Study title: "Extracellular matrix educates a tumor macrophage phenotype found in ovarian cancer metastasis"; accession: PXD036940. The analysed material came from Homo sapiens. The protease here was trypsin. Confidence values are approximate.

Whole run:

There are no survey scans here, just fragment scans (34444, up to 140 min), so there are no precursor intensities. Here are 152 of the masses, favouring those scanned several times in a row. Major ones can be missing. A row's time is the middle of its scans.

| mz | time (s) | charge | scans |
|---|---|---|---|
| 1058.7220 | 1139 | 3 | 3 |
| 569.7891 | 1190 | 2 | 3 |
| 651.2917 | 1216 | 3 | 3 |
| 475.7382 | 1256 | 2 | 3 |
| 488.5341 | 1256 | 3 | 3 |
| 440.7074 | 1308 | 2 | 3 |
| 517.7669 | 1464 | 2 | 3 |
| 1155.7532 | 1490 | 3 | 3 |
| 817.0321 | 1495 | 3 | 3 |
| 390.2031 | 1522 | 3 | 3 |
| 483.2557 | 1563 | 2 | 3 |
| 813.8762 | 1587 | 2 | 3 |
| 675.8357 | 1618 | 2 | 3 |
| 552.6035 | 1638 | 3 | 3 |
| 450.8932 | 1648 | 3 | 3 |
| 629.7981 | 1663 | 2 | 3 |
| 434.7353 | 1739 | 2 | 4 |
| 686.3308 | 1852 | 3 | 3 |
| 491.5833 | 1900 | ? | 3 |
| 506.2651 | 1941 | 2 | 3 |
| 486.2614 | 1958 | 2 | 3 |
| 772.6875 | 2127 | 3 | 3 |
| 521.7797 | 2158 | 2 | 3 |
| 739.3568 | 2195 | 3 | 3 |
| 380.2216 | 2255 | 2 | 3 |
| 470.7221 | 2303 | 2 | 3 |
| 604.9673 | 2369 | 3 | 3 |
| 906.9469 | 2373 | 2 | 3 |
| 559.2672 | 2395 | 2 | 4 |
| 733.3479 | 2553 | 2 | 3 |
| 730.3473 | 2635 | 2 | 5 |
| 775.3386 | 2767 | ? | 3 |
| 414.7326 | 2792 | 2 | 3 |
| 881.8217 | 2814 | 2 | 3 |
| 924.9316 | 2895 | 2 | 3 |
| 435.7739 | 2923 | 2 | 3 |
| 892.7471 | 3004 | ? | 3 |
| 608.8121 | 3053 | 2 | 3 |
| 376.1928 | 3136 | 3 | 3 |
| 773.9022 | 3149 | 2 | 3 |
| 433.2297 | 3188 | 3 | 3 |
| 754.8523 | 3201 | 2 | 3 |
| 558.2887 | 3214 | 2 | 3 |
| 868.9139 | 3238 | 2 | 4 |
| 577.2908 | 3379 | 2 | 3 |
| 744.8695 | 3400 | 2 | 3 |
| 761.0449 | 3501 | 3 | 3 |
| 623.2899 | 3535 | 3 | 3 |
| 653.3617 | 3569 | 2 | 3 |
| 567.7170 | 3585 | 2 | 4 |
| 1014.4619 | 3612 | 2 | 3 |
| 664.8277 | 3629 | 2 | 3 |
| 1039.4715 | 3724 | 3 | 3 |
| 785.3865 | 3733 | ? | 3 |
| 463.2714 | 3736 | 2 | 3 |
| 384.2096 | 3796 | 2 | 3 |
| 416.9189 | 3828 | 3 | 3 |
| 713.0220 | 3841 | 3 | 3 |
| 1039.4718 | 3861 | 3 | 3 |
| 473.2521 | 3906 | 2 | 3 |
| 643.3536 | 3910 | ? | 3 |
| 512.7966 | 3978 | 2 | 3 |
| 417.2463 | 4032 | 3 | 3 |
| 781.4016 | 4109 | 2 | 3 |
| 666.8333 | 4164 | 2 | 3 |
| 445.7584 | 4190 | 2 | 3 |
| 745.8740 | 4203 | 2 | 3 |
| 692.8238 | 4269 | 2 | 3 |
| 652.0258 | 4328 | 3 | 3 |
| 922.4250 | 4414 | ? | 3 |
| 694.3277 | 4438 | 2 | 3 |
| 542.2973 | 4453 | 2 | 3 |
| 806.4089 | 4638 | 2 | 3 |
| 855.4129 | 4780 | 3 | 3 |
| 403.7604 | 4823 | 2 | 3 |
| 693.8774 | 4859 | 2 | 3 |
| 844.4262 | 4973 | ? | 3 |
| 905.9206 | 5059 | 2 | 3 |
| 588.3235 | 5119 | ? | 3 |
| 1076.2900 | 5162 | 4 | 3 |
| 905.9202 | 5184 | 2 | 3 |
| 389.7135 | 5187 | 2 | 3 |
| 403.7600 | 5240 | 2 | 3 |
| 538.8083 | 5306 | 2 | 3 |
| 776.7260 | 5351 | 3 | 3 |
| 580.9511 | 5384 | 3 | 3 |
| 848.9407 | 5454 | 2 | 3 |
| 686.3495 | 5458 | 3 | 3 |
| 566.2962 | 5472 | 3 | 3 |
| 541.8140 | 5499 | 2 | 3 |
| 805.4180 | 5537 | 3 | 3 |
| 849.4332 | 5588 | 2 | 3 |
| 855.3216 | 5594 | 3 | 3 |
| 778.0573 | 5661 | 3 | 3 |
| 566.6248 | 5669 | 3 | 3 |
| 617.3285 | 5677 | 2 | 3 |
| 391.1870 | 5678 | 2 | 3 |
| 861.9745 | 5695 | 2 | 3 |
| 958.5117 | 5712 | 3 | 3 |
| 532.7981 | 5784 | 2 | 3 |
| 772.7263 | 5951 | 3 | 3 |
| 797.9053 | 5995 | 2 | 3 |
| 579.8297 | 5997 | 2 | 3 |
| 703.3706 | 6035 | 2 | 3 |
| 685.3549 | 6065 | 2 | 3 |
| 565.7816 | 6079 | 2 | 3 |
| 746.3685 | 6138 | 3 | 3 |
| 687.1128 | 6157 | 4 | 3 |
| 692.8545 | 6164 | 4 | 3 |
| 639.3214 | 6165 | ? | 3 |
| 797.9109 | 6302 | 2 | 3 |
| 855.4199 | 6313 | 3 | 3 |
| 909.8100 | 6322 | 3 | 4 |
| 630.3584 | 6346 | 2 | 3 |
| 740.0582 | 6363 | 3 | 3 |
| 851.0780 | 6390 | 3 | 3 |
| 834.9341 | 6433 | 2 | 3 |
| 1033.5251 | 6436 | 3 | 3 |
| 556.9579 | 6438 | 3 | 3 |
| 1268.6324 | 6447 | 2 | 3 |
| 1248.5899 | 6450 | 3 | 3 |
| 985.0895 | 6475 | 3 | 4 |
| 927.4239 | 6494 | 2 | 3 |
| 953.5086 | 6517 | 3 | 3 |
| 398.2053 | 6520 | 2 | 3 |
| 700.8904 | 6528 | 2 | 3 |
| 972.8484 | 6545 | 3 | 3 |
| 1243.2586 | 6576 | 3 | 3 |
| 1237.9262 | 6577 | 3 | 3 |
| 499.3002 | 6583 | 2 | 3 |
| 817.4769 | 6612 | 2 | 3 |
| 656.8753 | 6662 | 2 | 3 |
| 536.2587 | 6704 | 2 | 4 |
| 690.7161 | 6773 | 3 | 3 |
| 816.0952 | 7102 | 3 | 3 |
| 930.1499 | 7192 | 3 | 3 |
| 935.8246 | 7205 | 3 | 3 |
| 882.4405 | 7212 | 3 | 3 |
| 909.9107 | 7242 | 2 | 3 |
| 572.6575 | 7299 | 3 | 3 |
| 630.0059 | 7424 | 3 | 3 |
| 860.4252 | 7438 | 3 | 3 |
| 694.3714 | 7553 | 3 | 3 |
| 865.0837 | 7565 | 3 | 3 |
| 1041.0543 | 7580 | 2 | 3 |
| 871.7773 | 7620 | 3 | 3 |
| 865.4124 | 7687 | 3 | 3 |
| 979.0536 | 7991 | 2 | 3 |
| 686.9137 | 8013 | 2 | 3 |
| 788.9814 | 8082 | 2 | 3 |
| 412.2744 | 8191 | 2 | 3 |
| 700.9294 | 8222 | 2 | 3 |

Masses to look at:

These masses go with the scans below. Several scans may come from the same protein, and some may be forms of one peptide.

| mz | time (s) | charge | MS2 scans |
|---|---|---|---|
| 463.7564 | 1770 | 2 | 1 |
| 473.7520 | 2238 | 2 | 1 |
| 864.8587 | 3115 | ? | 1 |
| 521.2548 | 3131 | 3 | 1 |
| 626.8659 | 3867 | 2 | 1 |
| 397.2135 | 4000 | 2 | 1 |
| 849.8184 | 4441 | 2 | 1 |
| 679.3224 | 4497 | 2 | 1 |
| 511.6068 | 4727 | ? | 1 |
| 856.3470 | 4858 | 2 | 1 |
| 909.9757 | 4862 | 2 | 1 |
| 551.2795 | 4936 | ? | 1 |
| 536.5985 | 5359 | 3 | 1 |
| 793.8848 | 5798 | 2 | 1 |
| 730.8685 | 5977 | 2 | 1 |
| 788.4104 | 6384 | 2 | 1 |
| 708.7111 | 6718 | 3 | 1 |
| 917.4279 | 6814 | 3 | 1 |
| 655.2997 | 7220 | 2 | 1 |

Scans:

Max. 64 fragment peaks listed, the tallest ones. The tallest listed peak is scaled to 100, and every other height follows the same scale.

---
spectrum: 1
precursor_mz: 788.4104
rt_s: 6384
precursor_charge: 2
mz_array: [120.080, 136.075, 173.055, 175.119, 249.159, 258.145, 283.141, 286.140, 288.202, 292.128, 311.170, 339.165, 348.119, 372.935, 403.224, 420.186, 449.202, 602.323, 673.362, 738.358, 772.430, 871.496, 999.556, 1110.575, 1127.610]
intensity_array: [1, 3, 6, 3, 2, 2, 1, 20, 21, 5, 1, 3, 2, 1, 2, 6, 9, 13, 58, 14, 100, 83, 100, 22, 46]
Assigned peaks: 175.12 [y1+ +R] | 288.20 [y2+ +L] | 403.22 [y3+ +D] | 602.32 [y5+ +QA] | 673.36 [y6+ +A] | 772.43 [y7+ +V] | 871.50 [y8+ +V] | 999.56 [y9+ +Q] | 1127.61 [y10+ +Q] | 173.06 [b1+ +(carb)-E] | 286.14 [b2+ +L] | 449.20 [b3+ +Y] | 258.15 [a2+] | 292.13 [internal YQ] | 420.19 [internal YQQ] | 136.08 [immonium Y]
ID: (carb)-ELYQQVVAQADLR
Est. probability: 90%

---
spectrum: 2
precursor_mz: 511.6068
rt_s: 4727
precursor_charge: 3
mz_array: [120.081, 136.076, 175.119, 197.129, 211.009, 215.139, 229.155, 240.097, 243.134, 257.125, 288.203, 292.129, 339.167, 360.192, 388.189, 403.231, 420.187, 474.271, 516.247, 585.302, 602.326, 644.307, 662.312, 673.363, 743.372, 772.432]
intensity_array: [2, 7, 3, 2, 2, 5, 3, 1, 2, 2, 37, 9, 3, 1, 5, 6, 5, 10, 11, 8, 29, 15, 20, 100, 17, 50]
Relative to scan 1, this peptide measures about 43.01 Da lighter. Shared peaks include scan 1's y1+, y2+, y3+, y5+, y6+ and y7+. Shifted by that mass: scan 1's b2+ to 243.13.
Assigned peaks: 175.12 [y1+ +R] | 288.20 [y2+ +L] | 403.23 [y3+ +D] | 474.27 [y4+ +A] | 602.33 [y5+ +Q] | 673.36 [y6+ +A] | 772.43 [y7+ +V] | 243.13 [b2+ +EL] | 662.31 [b5+ +YQQ] | 585.30 [y5-NH3+] | 388.19 [b3-H2O+] | 516.25 [b4-H2O+] | 644.31 [b5-H2O+] | 743.37 [b6-H2O+] | 215.14 [a2+] | 257.13 [internal QQ] | 292.13 [internal YQ] | 420.19 [internal YQQ] | 136.08 [immonium Y]
ID: ELYQQVVAQADLR
Est. probability: 99%

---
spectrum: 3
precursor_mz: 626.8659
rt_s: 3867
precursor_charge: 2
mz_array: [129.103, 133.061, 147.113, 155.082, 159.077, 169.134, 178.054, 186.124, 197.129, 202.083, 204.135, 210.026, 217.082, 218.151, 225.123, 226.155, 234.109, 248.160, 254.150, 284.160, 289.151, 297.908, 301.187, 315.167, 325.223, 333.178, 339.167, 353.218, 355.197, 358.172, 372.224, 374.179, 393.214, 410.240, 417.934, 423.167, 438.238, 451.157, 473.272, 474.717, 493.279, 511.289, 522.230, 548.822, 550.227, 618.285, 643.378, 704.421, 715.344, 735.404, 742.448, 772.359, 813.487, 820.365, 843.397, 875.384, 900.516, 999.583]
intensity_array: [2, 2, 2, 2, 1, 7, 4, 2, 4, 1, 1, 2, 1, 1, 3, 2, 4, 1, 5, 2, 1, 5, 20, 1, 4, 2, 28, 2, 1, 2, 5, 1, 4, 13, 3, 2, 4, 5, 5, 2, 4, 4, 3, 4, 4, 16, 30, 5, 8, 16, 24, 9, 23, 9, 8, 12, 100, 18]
Assigned peaks: 147.11 [y1+ +K] | 204.14 [y2+ +G] | 301.19 [y3+ +P] | 372.22 [y4+ +A] | 473.27 [y5+ +T] | 643.38 [y7+ +GL] | 742.45 [y8+ +V] | 813.49 [y9+ +A] | 900.52 [y10+ +S] | 999.58 [y11+ +V] | 548.82 [y12++ +P] | 254.15 [b3+ +VGP] | 353.22 [b4+ +V] | 511.29 [b6+ +SA] | 186.12 [y2-H2O+] | 284.16 [y3-NH3+] | 355.20 [y4-NH3+] | 493.28 [b6-H2O+] | 129.10 [a2+] | 226.16 [a3+] | 325.22 [a4+] | 155.08 [internal GP] | 159.08 [internal SA] | 169.13 [internal PV-CO] | 197.13 [internal PV] | 315.17 [internal SAVG]
ID: VGPVSAVGLTAPGK
Est. probability: 99%

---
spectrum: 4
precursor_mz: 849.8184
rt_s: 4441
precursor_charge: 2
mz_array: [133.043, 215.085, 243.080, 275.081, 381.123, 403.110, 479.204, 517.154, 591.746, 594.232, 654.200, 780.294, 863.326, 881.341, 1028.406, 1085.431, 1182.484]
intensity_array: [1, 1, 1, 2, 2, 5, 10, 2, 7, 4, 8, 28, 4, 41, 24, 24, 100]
Assigned peaks: 479.20 [y4+] | 594.23 [y5+ +D] | 780.29 [y7+ +GE] | 881.34 [y8+ +T] | 1028.41 [y9+ +F] | 1085.43 [y10+ +G] | 1182.48 [y11+ +P] | 591.75 [y11++] | 243.08 [b2+ +C(pyrocam)V] | 403.11 [b3+ +C(cam)] | 517.15 [b4+ +N] | 863.33 [y8-H2O+] | 654.20 [b6-NH3+] | 215.09 [a2+] | 275.08 [internal C(cam)N] | 133.04 [immonium C(cam)]
ID: C(pyrocam)VC(cam)NPGFTGEDC(cam)GSR
Est. probability: 75%

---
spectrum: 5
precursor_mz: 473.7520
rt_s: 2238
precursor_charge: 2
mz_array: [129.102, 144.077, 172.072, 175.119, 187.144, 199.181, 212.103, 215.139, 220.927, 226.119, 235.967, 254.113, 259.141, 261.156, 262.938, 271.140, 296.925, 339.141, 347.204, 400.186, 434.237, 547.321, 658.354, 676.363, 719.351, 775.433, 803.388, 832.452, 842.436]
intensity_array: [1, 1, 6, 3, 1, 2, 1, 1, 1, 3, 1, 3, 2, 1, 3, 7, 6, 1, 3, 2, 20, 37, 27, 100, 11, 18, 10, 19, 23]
Assigned peaks: 175.12 [y1+ +R] | 347.20 [y3+ +AT] | 434.24 [y4+ +S] | 547.32 [y5+ +L] | 676.36 [y6+ +E] | 775.43 [y7+ +V] | 832.45 [y8+ +G] | 172.07 [b2+ +NG] | 271.14 [b3+ +V] | 400.19 [b4+ +E] | 259.14 [y2-NH3+] | 658.35 [y6-H2O+] | 254.11 [b3-NH3+] | 144.08 [a2+]
ID: NGVELSATR
Est. probability: 99%

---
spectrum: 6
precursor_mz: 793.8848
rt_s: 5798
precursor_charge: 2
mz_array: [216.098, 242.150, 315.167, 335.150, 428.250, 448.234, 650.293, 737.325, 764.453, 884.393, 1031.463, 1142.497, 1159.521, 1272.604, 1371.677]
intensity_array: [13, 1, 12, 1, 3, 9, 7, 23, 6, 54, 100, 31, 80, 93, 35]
Assigned peaks: 335.15 [y2+ +C(cam)R] | 448.23 [y3+ +I] | 650.29 [y5+ +SD] | 737.33 [y6+ +S] | 884.39 [y7+ +F] | 1031.46 [y8+ +F] | 1159.52 [y9+ +Q] | 1272.60 [y10+ +L] | 1371.68 [y11+ +V] | 216.10 [b2+ +SQ] | 315.17 [b3+ +V] | 428.25 [b4+ +L] | 1142.50 [y9-NH3+] | 242.15 [internal LQ]
ID: SQVLQFFSSDIC(cam)R
Est. probability: 99%

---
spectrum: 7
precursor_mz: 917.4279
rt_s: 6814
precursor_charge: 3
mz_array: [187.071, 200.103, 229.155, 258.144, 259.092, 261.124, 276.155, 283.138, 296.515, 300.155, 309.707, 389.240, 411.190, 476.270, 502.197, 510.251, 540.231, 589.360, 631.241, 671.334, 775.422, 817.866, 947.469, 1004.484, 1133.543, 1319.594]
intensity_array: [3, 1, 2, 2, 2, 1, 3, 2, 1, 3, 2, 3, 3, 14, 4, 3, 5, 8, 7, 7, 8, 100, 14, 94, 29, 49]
Assigned peaks: 276.16 [y2+ +EK] | 389.24 [y3+ +I] | 476.27 [y4+ +S] | 589.36 [y5+ +L] | 775.42 [y7+ +AD] | 947.47 [y9+ +GD] | 1004.48 [y10+ +G] | 1133.54 [y11+ +E] | 1319.59 [y13+ +GE] | 817.87 [y16++ +PSM] | 259.09 [b2+ +EE] | 671.33 [b6+] | 258.14 [y2-H2O+] | 411.19 [b4-H2O+] | 540.23 [b5-H2O+] | 187.07 [internal GE] | 200.10 [internal AQ] | 300.16 [internal ELG] | 502.20 [internal PSMGE] | 631.24 [internal PSMGEE]
ID: EELGELFAQVPSMGEEGGDADLSIEK
Est. probability: 90%

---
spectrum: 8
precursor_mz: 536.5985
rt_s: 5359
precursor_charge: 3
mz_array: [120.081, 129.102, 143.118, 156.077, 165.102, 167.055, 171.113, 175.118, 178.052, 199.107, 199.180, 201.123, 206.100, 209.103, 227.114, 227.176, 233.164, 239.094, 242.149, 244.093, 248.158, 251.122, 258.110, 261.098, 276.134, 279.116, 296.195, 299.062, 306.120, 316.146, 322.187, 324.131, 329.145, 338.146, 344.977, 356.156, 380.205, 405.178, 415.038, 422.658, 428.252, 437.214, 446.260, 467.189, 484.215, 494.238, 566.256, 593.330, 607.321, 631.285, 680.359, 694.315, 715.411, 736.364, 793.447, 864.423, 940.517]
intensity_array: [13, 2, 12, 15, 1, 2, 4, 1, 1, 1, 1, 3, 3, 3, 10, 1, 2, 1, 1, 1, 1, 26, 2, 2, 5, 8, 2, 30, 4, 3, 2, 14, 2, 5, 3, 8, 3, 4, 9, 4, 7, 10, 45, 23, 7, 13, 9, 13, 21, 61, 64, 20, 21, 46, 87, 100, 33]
Assigned peaks: 156.08 [y1+ +H] | 227.11 [y2+ +A] | 356.16 [y3+ +E] | 484.22 [y4+ +Q] | 631.29 [y5+ +F] | 316.15 [y5++] | 171.11 [b2+ +GL] | 494.24 [b5+ +DAH] | 607.32 [b6+ +L] | 736.36 [b7+ +E] | 864.42 [b8+ +Q] | 209.10 [y2-H2O+] | 338.15 [y3-H2O+] | 467.19 [y4-NH3+] | 143.12 [a2+] | 242.15 [internal QI] | 258.11 [internal EQ] | 276.13 [internal FQ] | 322.19 [internal AHL] | 324.13 [internal DAH] | 329.15 [internal QEA] | 405.18 [internal FQE] | 437.21 [internal LDAH] | 120.08 [immonium F]
ID: GLDAHLEQIFQEAH
Est. probability: 99%

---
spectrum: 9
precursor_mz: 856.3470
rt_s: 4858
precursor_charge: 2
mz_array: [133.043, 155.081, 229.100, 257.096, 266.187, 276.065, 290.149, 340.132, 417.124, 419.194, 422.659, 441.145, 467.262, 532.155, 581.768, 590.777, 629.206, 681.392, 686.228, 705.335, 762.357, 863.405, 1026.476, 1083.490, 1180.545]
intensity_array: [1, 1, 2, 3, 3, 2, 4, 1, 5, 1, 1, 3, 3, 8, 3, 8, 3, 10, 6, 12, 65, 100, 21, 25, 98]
Assigned peaks: 705.34 [y6+] | 762.36 [y7+ +G] | 863.41 [y8+ +T] | 1026.48 [y9+ +Y] | 1083.49 [y10+ +G] | 1180.55 [y11+ +P] | 590.78 [y11++] | 257.10 [b2+ +C(pyrocam)L] | 417.12 [b3+ +C(cam)] | 532.16 [b4+ +D] | 629.21 [b5+ +P] | 686.23 [b6+ +G] | 581.77 [y11-H2O++] | 229.10 [a2+] | 155.08 [internal PG] | 276.07 [internal C(cam)D] | 419.19 [internal PGYT] | 133.04 [immonium C(cam)]
ID: C(pyrocam)LC(cam)DPGYTGPTC(cam)ATR
Est. probability: 75%

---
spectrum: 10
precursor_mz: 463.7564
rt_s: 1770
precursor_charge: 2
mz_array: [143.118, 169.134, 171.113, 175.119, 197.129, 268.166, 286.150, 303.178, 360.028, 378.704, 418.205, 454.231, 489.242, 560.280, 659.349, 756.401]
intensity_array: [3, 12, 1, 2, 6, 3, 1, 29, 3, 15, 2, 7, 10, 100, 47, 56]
Assigned peaks: 175.12 [y1+ +R] | 303.18 [y2+ +Q] | 418.21 [y3+ +D] | 489.24 [y4+ +A] | 560.28 [y5+ +A] | 659.35 [y6+ +V] | 756.40 [y7+ +P] | 378.70 [y7++] | 171.11 [b2+ +AV] | 268.17 [b3+ +P] | 286.15 [y2-NH3+] | 143.12 [a2+] | 169.13 [internal VP-CO] | 197.13 [internal VP] | 454.23 [internal PVAAD]
ID: AVPVAADQR
Est. probability: 99%

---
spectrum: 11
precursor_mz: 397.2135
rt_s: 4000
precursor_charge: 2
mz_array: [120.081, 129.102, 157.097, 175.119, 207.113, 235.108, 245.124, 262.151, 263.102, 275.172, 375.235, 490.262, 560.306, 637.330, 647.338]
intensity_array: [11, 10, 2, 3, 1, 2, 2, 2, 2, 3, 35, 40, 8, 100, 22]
Assigned peaks: 175.12 [y1+ +R] | 262.15 [y2+ +S] | 375.24 [y3+ +L] | 490.26 [y4+ +D] | 637.33 [y5+ +F] | 157.10 [b2+ +GV] | 245.12 [y2-NH3+] | 129.10 [a2+] | 235.11 [internal FD-CO] | 263.10 [internal FD] | 120.08 [immonium F]
ID: GVFDLSR
Est. probability: 99%

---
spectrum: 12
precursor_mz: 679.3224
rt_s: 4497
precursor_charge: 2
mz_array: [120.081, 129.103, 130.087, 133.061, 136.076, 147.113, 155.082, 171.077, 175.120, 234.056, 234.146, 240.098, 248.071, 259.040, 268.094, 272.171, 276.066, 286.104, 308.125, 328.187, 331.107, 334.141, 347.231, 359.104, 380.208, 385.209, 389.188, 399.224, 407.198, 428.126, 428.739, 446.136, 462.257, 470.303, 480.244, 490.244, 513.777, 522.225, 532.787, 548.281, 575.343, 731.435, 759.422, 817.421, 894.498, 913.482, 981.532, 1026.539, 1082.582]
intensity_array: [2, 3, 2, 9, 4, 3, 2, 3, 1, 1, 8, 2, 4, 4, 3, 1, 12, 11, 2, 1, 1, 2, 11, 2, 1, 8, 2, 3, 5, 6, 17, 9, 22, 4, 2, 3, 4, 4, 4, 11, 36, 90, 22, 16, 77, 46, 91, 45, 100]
Assigned peaks: 147.11 [y1+ +K] | 234.15 [y2+ +S] | 347.23 [y3+ +I] | 462.26 [y4+ +D] | 575.34 [y5+ +L] | 731.44 [y7+ +GV] | 894.50 [y8+ +Y] | 981.53 [y9+ +S] | 1082.58 [y10+ +T] | 276.07 [b2+ +N(deam)C(cam)] | 129.10 [y1-H2O+] | 130.09 [y1-NH3+] | 532.79 [y10-H2O++] | 259.04 [b2-NH3+] | 359.10 [b3-H2O+] | 446.14 [b4-H2O+] | 248.07 [a2+] | 308.13 [internal SYG] | 328.19 [internal VLD] | 385.21 [internal GVLD] | 407.20 [internal SYGV] | 136.08 [immonium Y]
ID: N(deam)C(cam)TSYGVLDISK
Est. probability: 90%

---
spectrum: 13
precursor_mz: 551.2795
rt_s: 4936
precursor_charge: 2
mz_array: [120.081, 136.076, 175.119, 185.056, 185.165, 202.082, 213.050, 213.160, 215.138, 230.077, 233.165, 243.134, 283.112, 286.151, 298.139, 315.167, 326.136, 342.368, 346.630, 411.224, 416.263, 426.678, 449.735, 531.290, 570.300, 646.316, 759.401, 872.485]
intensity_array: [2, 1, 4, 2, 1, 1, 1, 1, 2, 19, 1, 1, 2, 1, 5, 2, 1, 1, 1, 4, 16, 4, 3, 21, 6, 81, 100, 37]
Assigned peaks: 175.12 [y1+ +R] | 416.26 [y3+ +LQ] | 531.29 [y4+ +D] | 646.32 [y5+ +D] | 759.40 [y6+ +L] | 872.49 [y7+ +L] | 230.08 [b2+ +DN] | 286.15 [y2-NH3+] | 213.05 [b2-NH3+] | 326.14 [b3-NH3+] | 202.08 [a2+] | 315.17 [a3+]
ID: DNLLDDLQR
Est. probability: 99%

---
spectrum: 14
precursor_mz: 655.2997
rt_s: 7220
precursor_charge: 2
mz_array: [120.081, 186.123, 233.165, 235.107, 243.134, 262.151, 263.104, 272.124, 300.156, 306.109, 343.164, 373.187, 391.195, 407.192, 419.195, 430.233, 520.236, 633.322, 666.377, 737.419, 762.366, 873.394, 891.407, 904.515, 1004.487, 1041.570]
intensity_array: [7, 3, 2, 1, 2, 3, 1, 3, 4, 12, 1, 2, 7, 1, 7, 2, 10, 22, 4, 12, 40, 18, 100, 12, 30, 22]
Assigned peaks: 262.15 [y2+ +SR] | 391.20 [y3+ +E] | 520.24 [y4+ +E] | 633.32 [y5+ +L] | 762.37 [y6+ +E] | 891.41 [y7+ +E] | 1004.49 [y8+ +L] | 306.11 [b2+ +(carb)-DF] | 419.20 [b3+ +L] | 373.19 [y3-H2O+] | 873.39 [y7-H2O+] | 243.13 [internal LE] | 120.08 [immonium F]
ID: (carb)-DFLEELEESR
Est. probability: 85%

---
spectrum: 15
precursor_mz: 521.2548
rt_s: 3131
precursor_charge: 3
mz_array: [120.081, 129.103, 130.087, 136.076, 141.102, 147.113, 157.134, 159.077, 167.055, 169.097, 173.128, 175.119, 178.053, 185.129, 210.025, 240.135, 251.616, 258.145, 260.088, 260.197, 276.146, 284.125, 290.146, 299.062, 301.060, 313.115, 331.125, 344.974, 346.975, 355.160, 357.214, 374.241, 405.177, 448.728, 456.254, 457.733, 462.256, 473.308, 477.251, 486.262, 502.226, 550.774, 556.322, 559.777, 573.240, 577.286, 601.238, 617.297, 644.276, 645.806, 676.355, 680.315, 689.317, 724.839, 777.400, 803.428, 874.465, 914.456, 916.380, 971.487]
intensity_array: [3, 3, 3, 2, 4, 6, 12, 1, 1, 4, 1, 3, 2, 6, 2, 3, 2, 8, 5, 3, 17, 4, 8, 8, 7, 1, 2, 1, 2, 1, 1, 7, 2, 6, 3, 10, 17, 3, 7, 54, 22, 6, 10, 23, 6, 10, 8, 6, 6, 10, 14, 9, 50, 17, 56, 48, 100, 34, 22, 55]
Assigned peaks: 147.11 [y1+ +K] | 462.26 [y4+ +SVE] | 577.29 [y5+ +D] | 676.36 [y6+ +V] | 777.40 [y7+ +T] | 914.46 [y8+ +H] | 457.73 [y8++] | 971.49 [y9+ +G] | 559.78 [y10++ +F] | 617.30 [y11++ +D] | 645.81 [y12++ +G] | 689.32 [y13++ +S] | 724.84 [y14++ +A] | 185.13 [b2+ +LA] | 129.10 [y1-H2O+] | 130.09 [y1-NH3+] | 258.15 [y2-H2O+] | 357.21 [y3-H2O+] | 448.73 [y8-H2O++] | 550.77 [y10-H2O++] | 680.32 [y13-H2O++] | 157.13 [a2+] | 159.08 [internal AS] | 260.09 [internal SGD] | 331.13 [internal ASGD] | 120.08 [immonium F]
ID: LASGDFGHTVDSVEK
Est. probability: 99%

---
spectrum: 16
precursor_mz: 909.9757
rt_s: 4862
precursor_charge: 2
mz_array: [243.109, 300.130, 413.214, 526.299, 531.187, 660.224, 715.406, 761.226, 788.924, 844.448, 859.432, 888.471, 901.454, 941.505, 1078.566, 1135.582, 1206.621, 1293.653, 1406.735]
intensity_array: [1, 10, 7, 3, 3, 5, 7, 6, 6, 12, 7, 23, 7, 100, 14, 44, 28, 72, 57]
Assigned peaks: 715.41 [y6+] | 844.45 [y7+ +E] | 941.51 [y8+ +P] | 1078.57 [y9+ +H] | 1135.58 [y10+ +G] | 1206.62 [y11+ +A] | 1293.65 [y12+ +S] | 1406.74 [y13+ +L] | 788.92 [y15++ +GL] | 243.11 [b2+ +(carb)-AQ] | 300.13 [b3+ +G] | 413.21 [b4+ +L] | 526.30 [b5+ +L] | 901.45 [prec-NH3++]
ID: (carb)-AQGLLSAGHPEGEQIIR
Est. probability: 80%

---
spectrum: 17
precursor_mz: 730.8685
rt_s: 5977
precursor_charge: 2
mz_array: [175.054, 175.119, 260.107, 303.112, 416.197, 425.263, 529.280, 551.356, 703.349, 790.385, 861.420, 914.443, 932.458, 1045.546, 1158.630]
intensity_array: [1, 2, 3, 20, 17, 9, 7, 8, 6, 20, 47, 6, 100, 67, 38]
Assigned peaks: 175.12 [y1+ +R] | 425.26 [y3+ +LH] | 703.35 [y5+ +YD] | 790.39 [y6+ +S] | 861.42 [y7+ +A] | 932.46 [y8+ +A] | 1045.55 [y9+ +L] | 1158.63 [y10+ +L] | 175.05 [b1+ +(carb)-M] | 303.11 [b2+ +Q] | 416.20 [b3+ +L] | 529.28 [b4+ +L] | 914.44 [y8-H2O+]
ID: (carb)-MQLLAASYDLHR
Est. probability: 85%

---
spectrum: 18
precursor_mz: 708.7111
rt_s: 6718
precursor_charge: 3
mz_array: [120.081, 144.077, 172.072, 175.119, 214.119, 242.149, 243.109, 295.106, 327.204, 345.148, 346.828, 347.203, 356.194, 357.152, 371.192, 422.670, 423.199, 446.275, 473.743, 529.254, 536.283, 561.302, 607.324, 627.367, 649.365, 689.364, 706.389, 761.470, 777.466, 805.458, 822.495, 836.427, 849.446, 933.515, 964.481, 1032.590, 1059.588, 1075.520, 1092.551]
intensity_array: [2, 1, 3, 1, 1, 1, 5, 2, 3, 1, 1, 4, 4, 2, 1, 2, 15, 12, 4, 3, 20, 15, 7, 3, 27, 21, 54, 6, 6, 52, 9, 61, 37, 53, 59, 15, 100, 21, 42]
Assigned peaks: 175.12 [y1+ +R] | 347.20 [y3+ +AT] | 446.28 [y4+ +V] | 561.30 [y5+ +D] | 689.36 [y6+ +Q] | 836.43 [y7+ +F] | 964.48 [y8+ +Q] | 1092.55 [y9+ +Q] | 423.20 [b3+ +(carb)-ELH] | 536.28 [b4+ +L] | 649.37 [b5+ +L] | 706.39 [b6+ +G] | 805.46 [b7+ +V] | 933.52 [b8+ +Q] | 1032.59 [b9+ +V] | 473.74 [y8-H2O++] | 1075.52 [y9-NH3+] | 777.47 [a7+] | 327.20 [internal VQV] | 356.19 [internal QVQ] | 120.08 [immonium F]
ID: (carb)-ELHLLGVQVQQFQDVATR
Est. probability: 80%

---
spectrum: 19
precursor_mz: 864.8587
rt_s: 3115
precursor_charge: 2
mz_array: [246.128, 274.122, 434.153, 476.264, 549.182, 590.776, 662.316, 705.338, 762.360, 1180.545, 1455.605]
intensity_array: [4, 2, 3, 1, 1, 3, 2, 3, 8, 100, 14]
Assigned peaks: 705.34 [y6+] | 762.36 [y7+ +G] | 1180.55 [y11+] | 590.78 [y11++] | 1455.61 [y13+ +C(cam)D] | 274.12 [b2+ +C(cam)L] | 434.15 [b3+ +C(cam)] | 549.18 [b4+ +D] | 246.13 [a2+]
ID: C(cam)LC(cam)DPGYTGPTC(cam)ATR
Est. probability: 90%

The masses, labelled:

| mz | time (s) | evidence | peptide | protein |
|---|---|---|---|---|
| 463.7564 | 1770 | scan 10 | AVPVAADQR | TNXB |
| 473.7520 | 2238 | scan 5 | NGVELSATR | NPTN |
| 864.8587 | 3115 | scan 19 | C(cam)LC(cam)DPGYTGPTC(cam)ATR | TNXB |
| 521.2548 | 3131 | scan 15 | LASGDFGHTVDSVEK | SPTB |
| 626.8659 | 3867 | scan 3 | VGPVSAVGLTAPGK | TNXB |
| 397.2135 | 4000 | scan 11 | GVFDLSR | TNXB |
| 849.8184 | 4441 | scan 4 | C(pyrocam)VC(cam)NPGFTGEDC(cam)GSR (uncertain) | TNXB, if the peptide is right |
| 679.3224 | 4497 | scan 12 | N(deam)C(cam)TSYGVLDISK | CD36 |
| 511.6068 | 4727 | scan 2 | ELYQQVVAQADLR | SPTB |
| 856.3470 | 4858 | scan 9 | C(pyrocam)LC(cam)DPGYTGPTC(cam)ATR (uncertain) | TNXB, if the peptide is right |
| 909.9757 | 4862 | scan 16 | (carb)-AQGLLSAGHPEGEQIIR (uncertain) | SPTB, if the peptide is right |
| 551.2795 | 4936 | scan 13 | DNLLDDLQR | DES |
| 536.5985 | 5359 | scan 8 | GLDAHLEQIFQEAH | SPTB |
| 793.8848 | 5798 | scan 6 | SQVLQFFSSDIC(cam)R | CD36 |
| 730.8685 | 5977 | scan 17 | (carb)-MQLLAASYDLHR | SPTB |
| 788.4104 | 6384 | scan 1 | (carb)-ELYQQVVAQADLR | SPTB |
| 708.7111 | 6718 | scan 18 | (carb)-ELHLLGVQVQQFQDVATR (uncertain) | SPTB, if the peptide is right |
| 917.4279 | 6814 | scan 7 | EELGELFAQVPSMGEEGGDADLSIEK | SPTB |
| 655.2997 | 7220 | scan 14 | (carb)-DFLEELEESR | SPTB |

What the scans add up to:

- Scans 1, 2, 7, 8, 14, 15 and 17: 6 peptides of Spectrin beta chain, erythrocytic (SPTB, P11277). These scans cover residues 688-701, 787-796, 828-840, 1433-1458, 1790-1801 and 2032-2046 of its 2137 residues. Scans 16 and 18 may belong here too.
- Scans 3, 10, 11 and 19: 4 peptides of Tenascin-X (TNXB, P22105). These scans cover residues 147-153, 636-650, 2271-2284 and 3492-3500 of its 4244 residues. Scans 4 and 9 may belong here too.
- Scans 6 and 12: 2 peptides of Platelet glycoprotein 4 (CD36, P16671). These scans cover residues 261-273 and 321-332 of its 472 residues.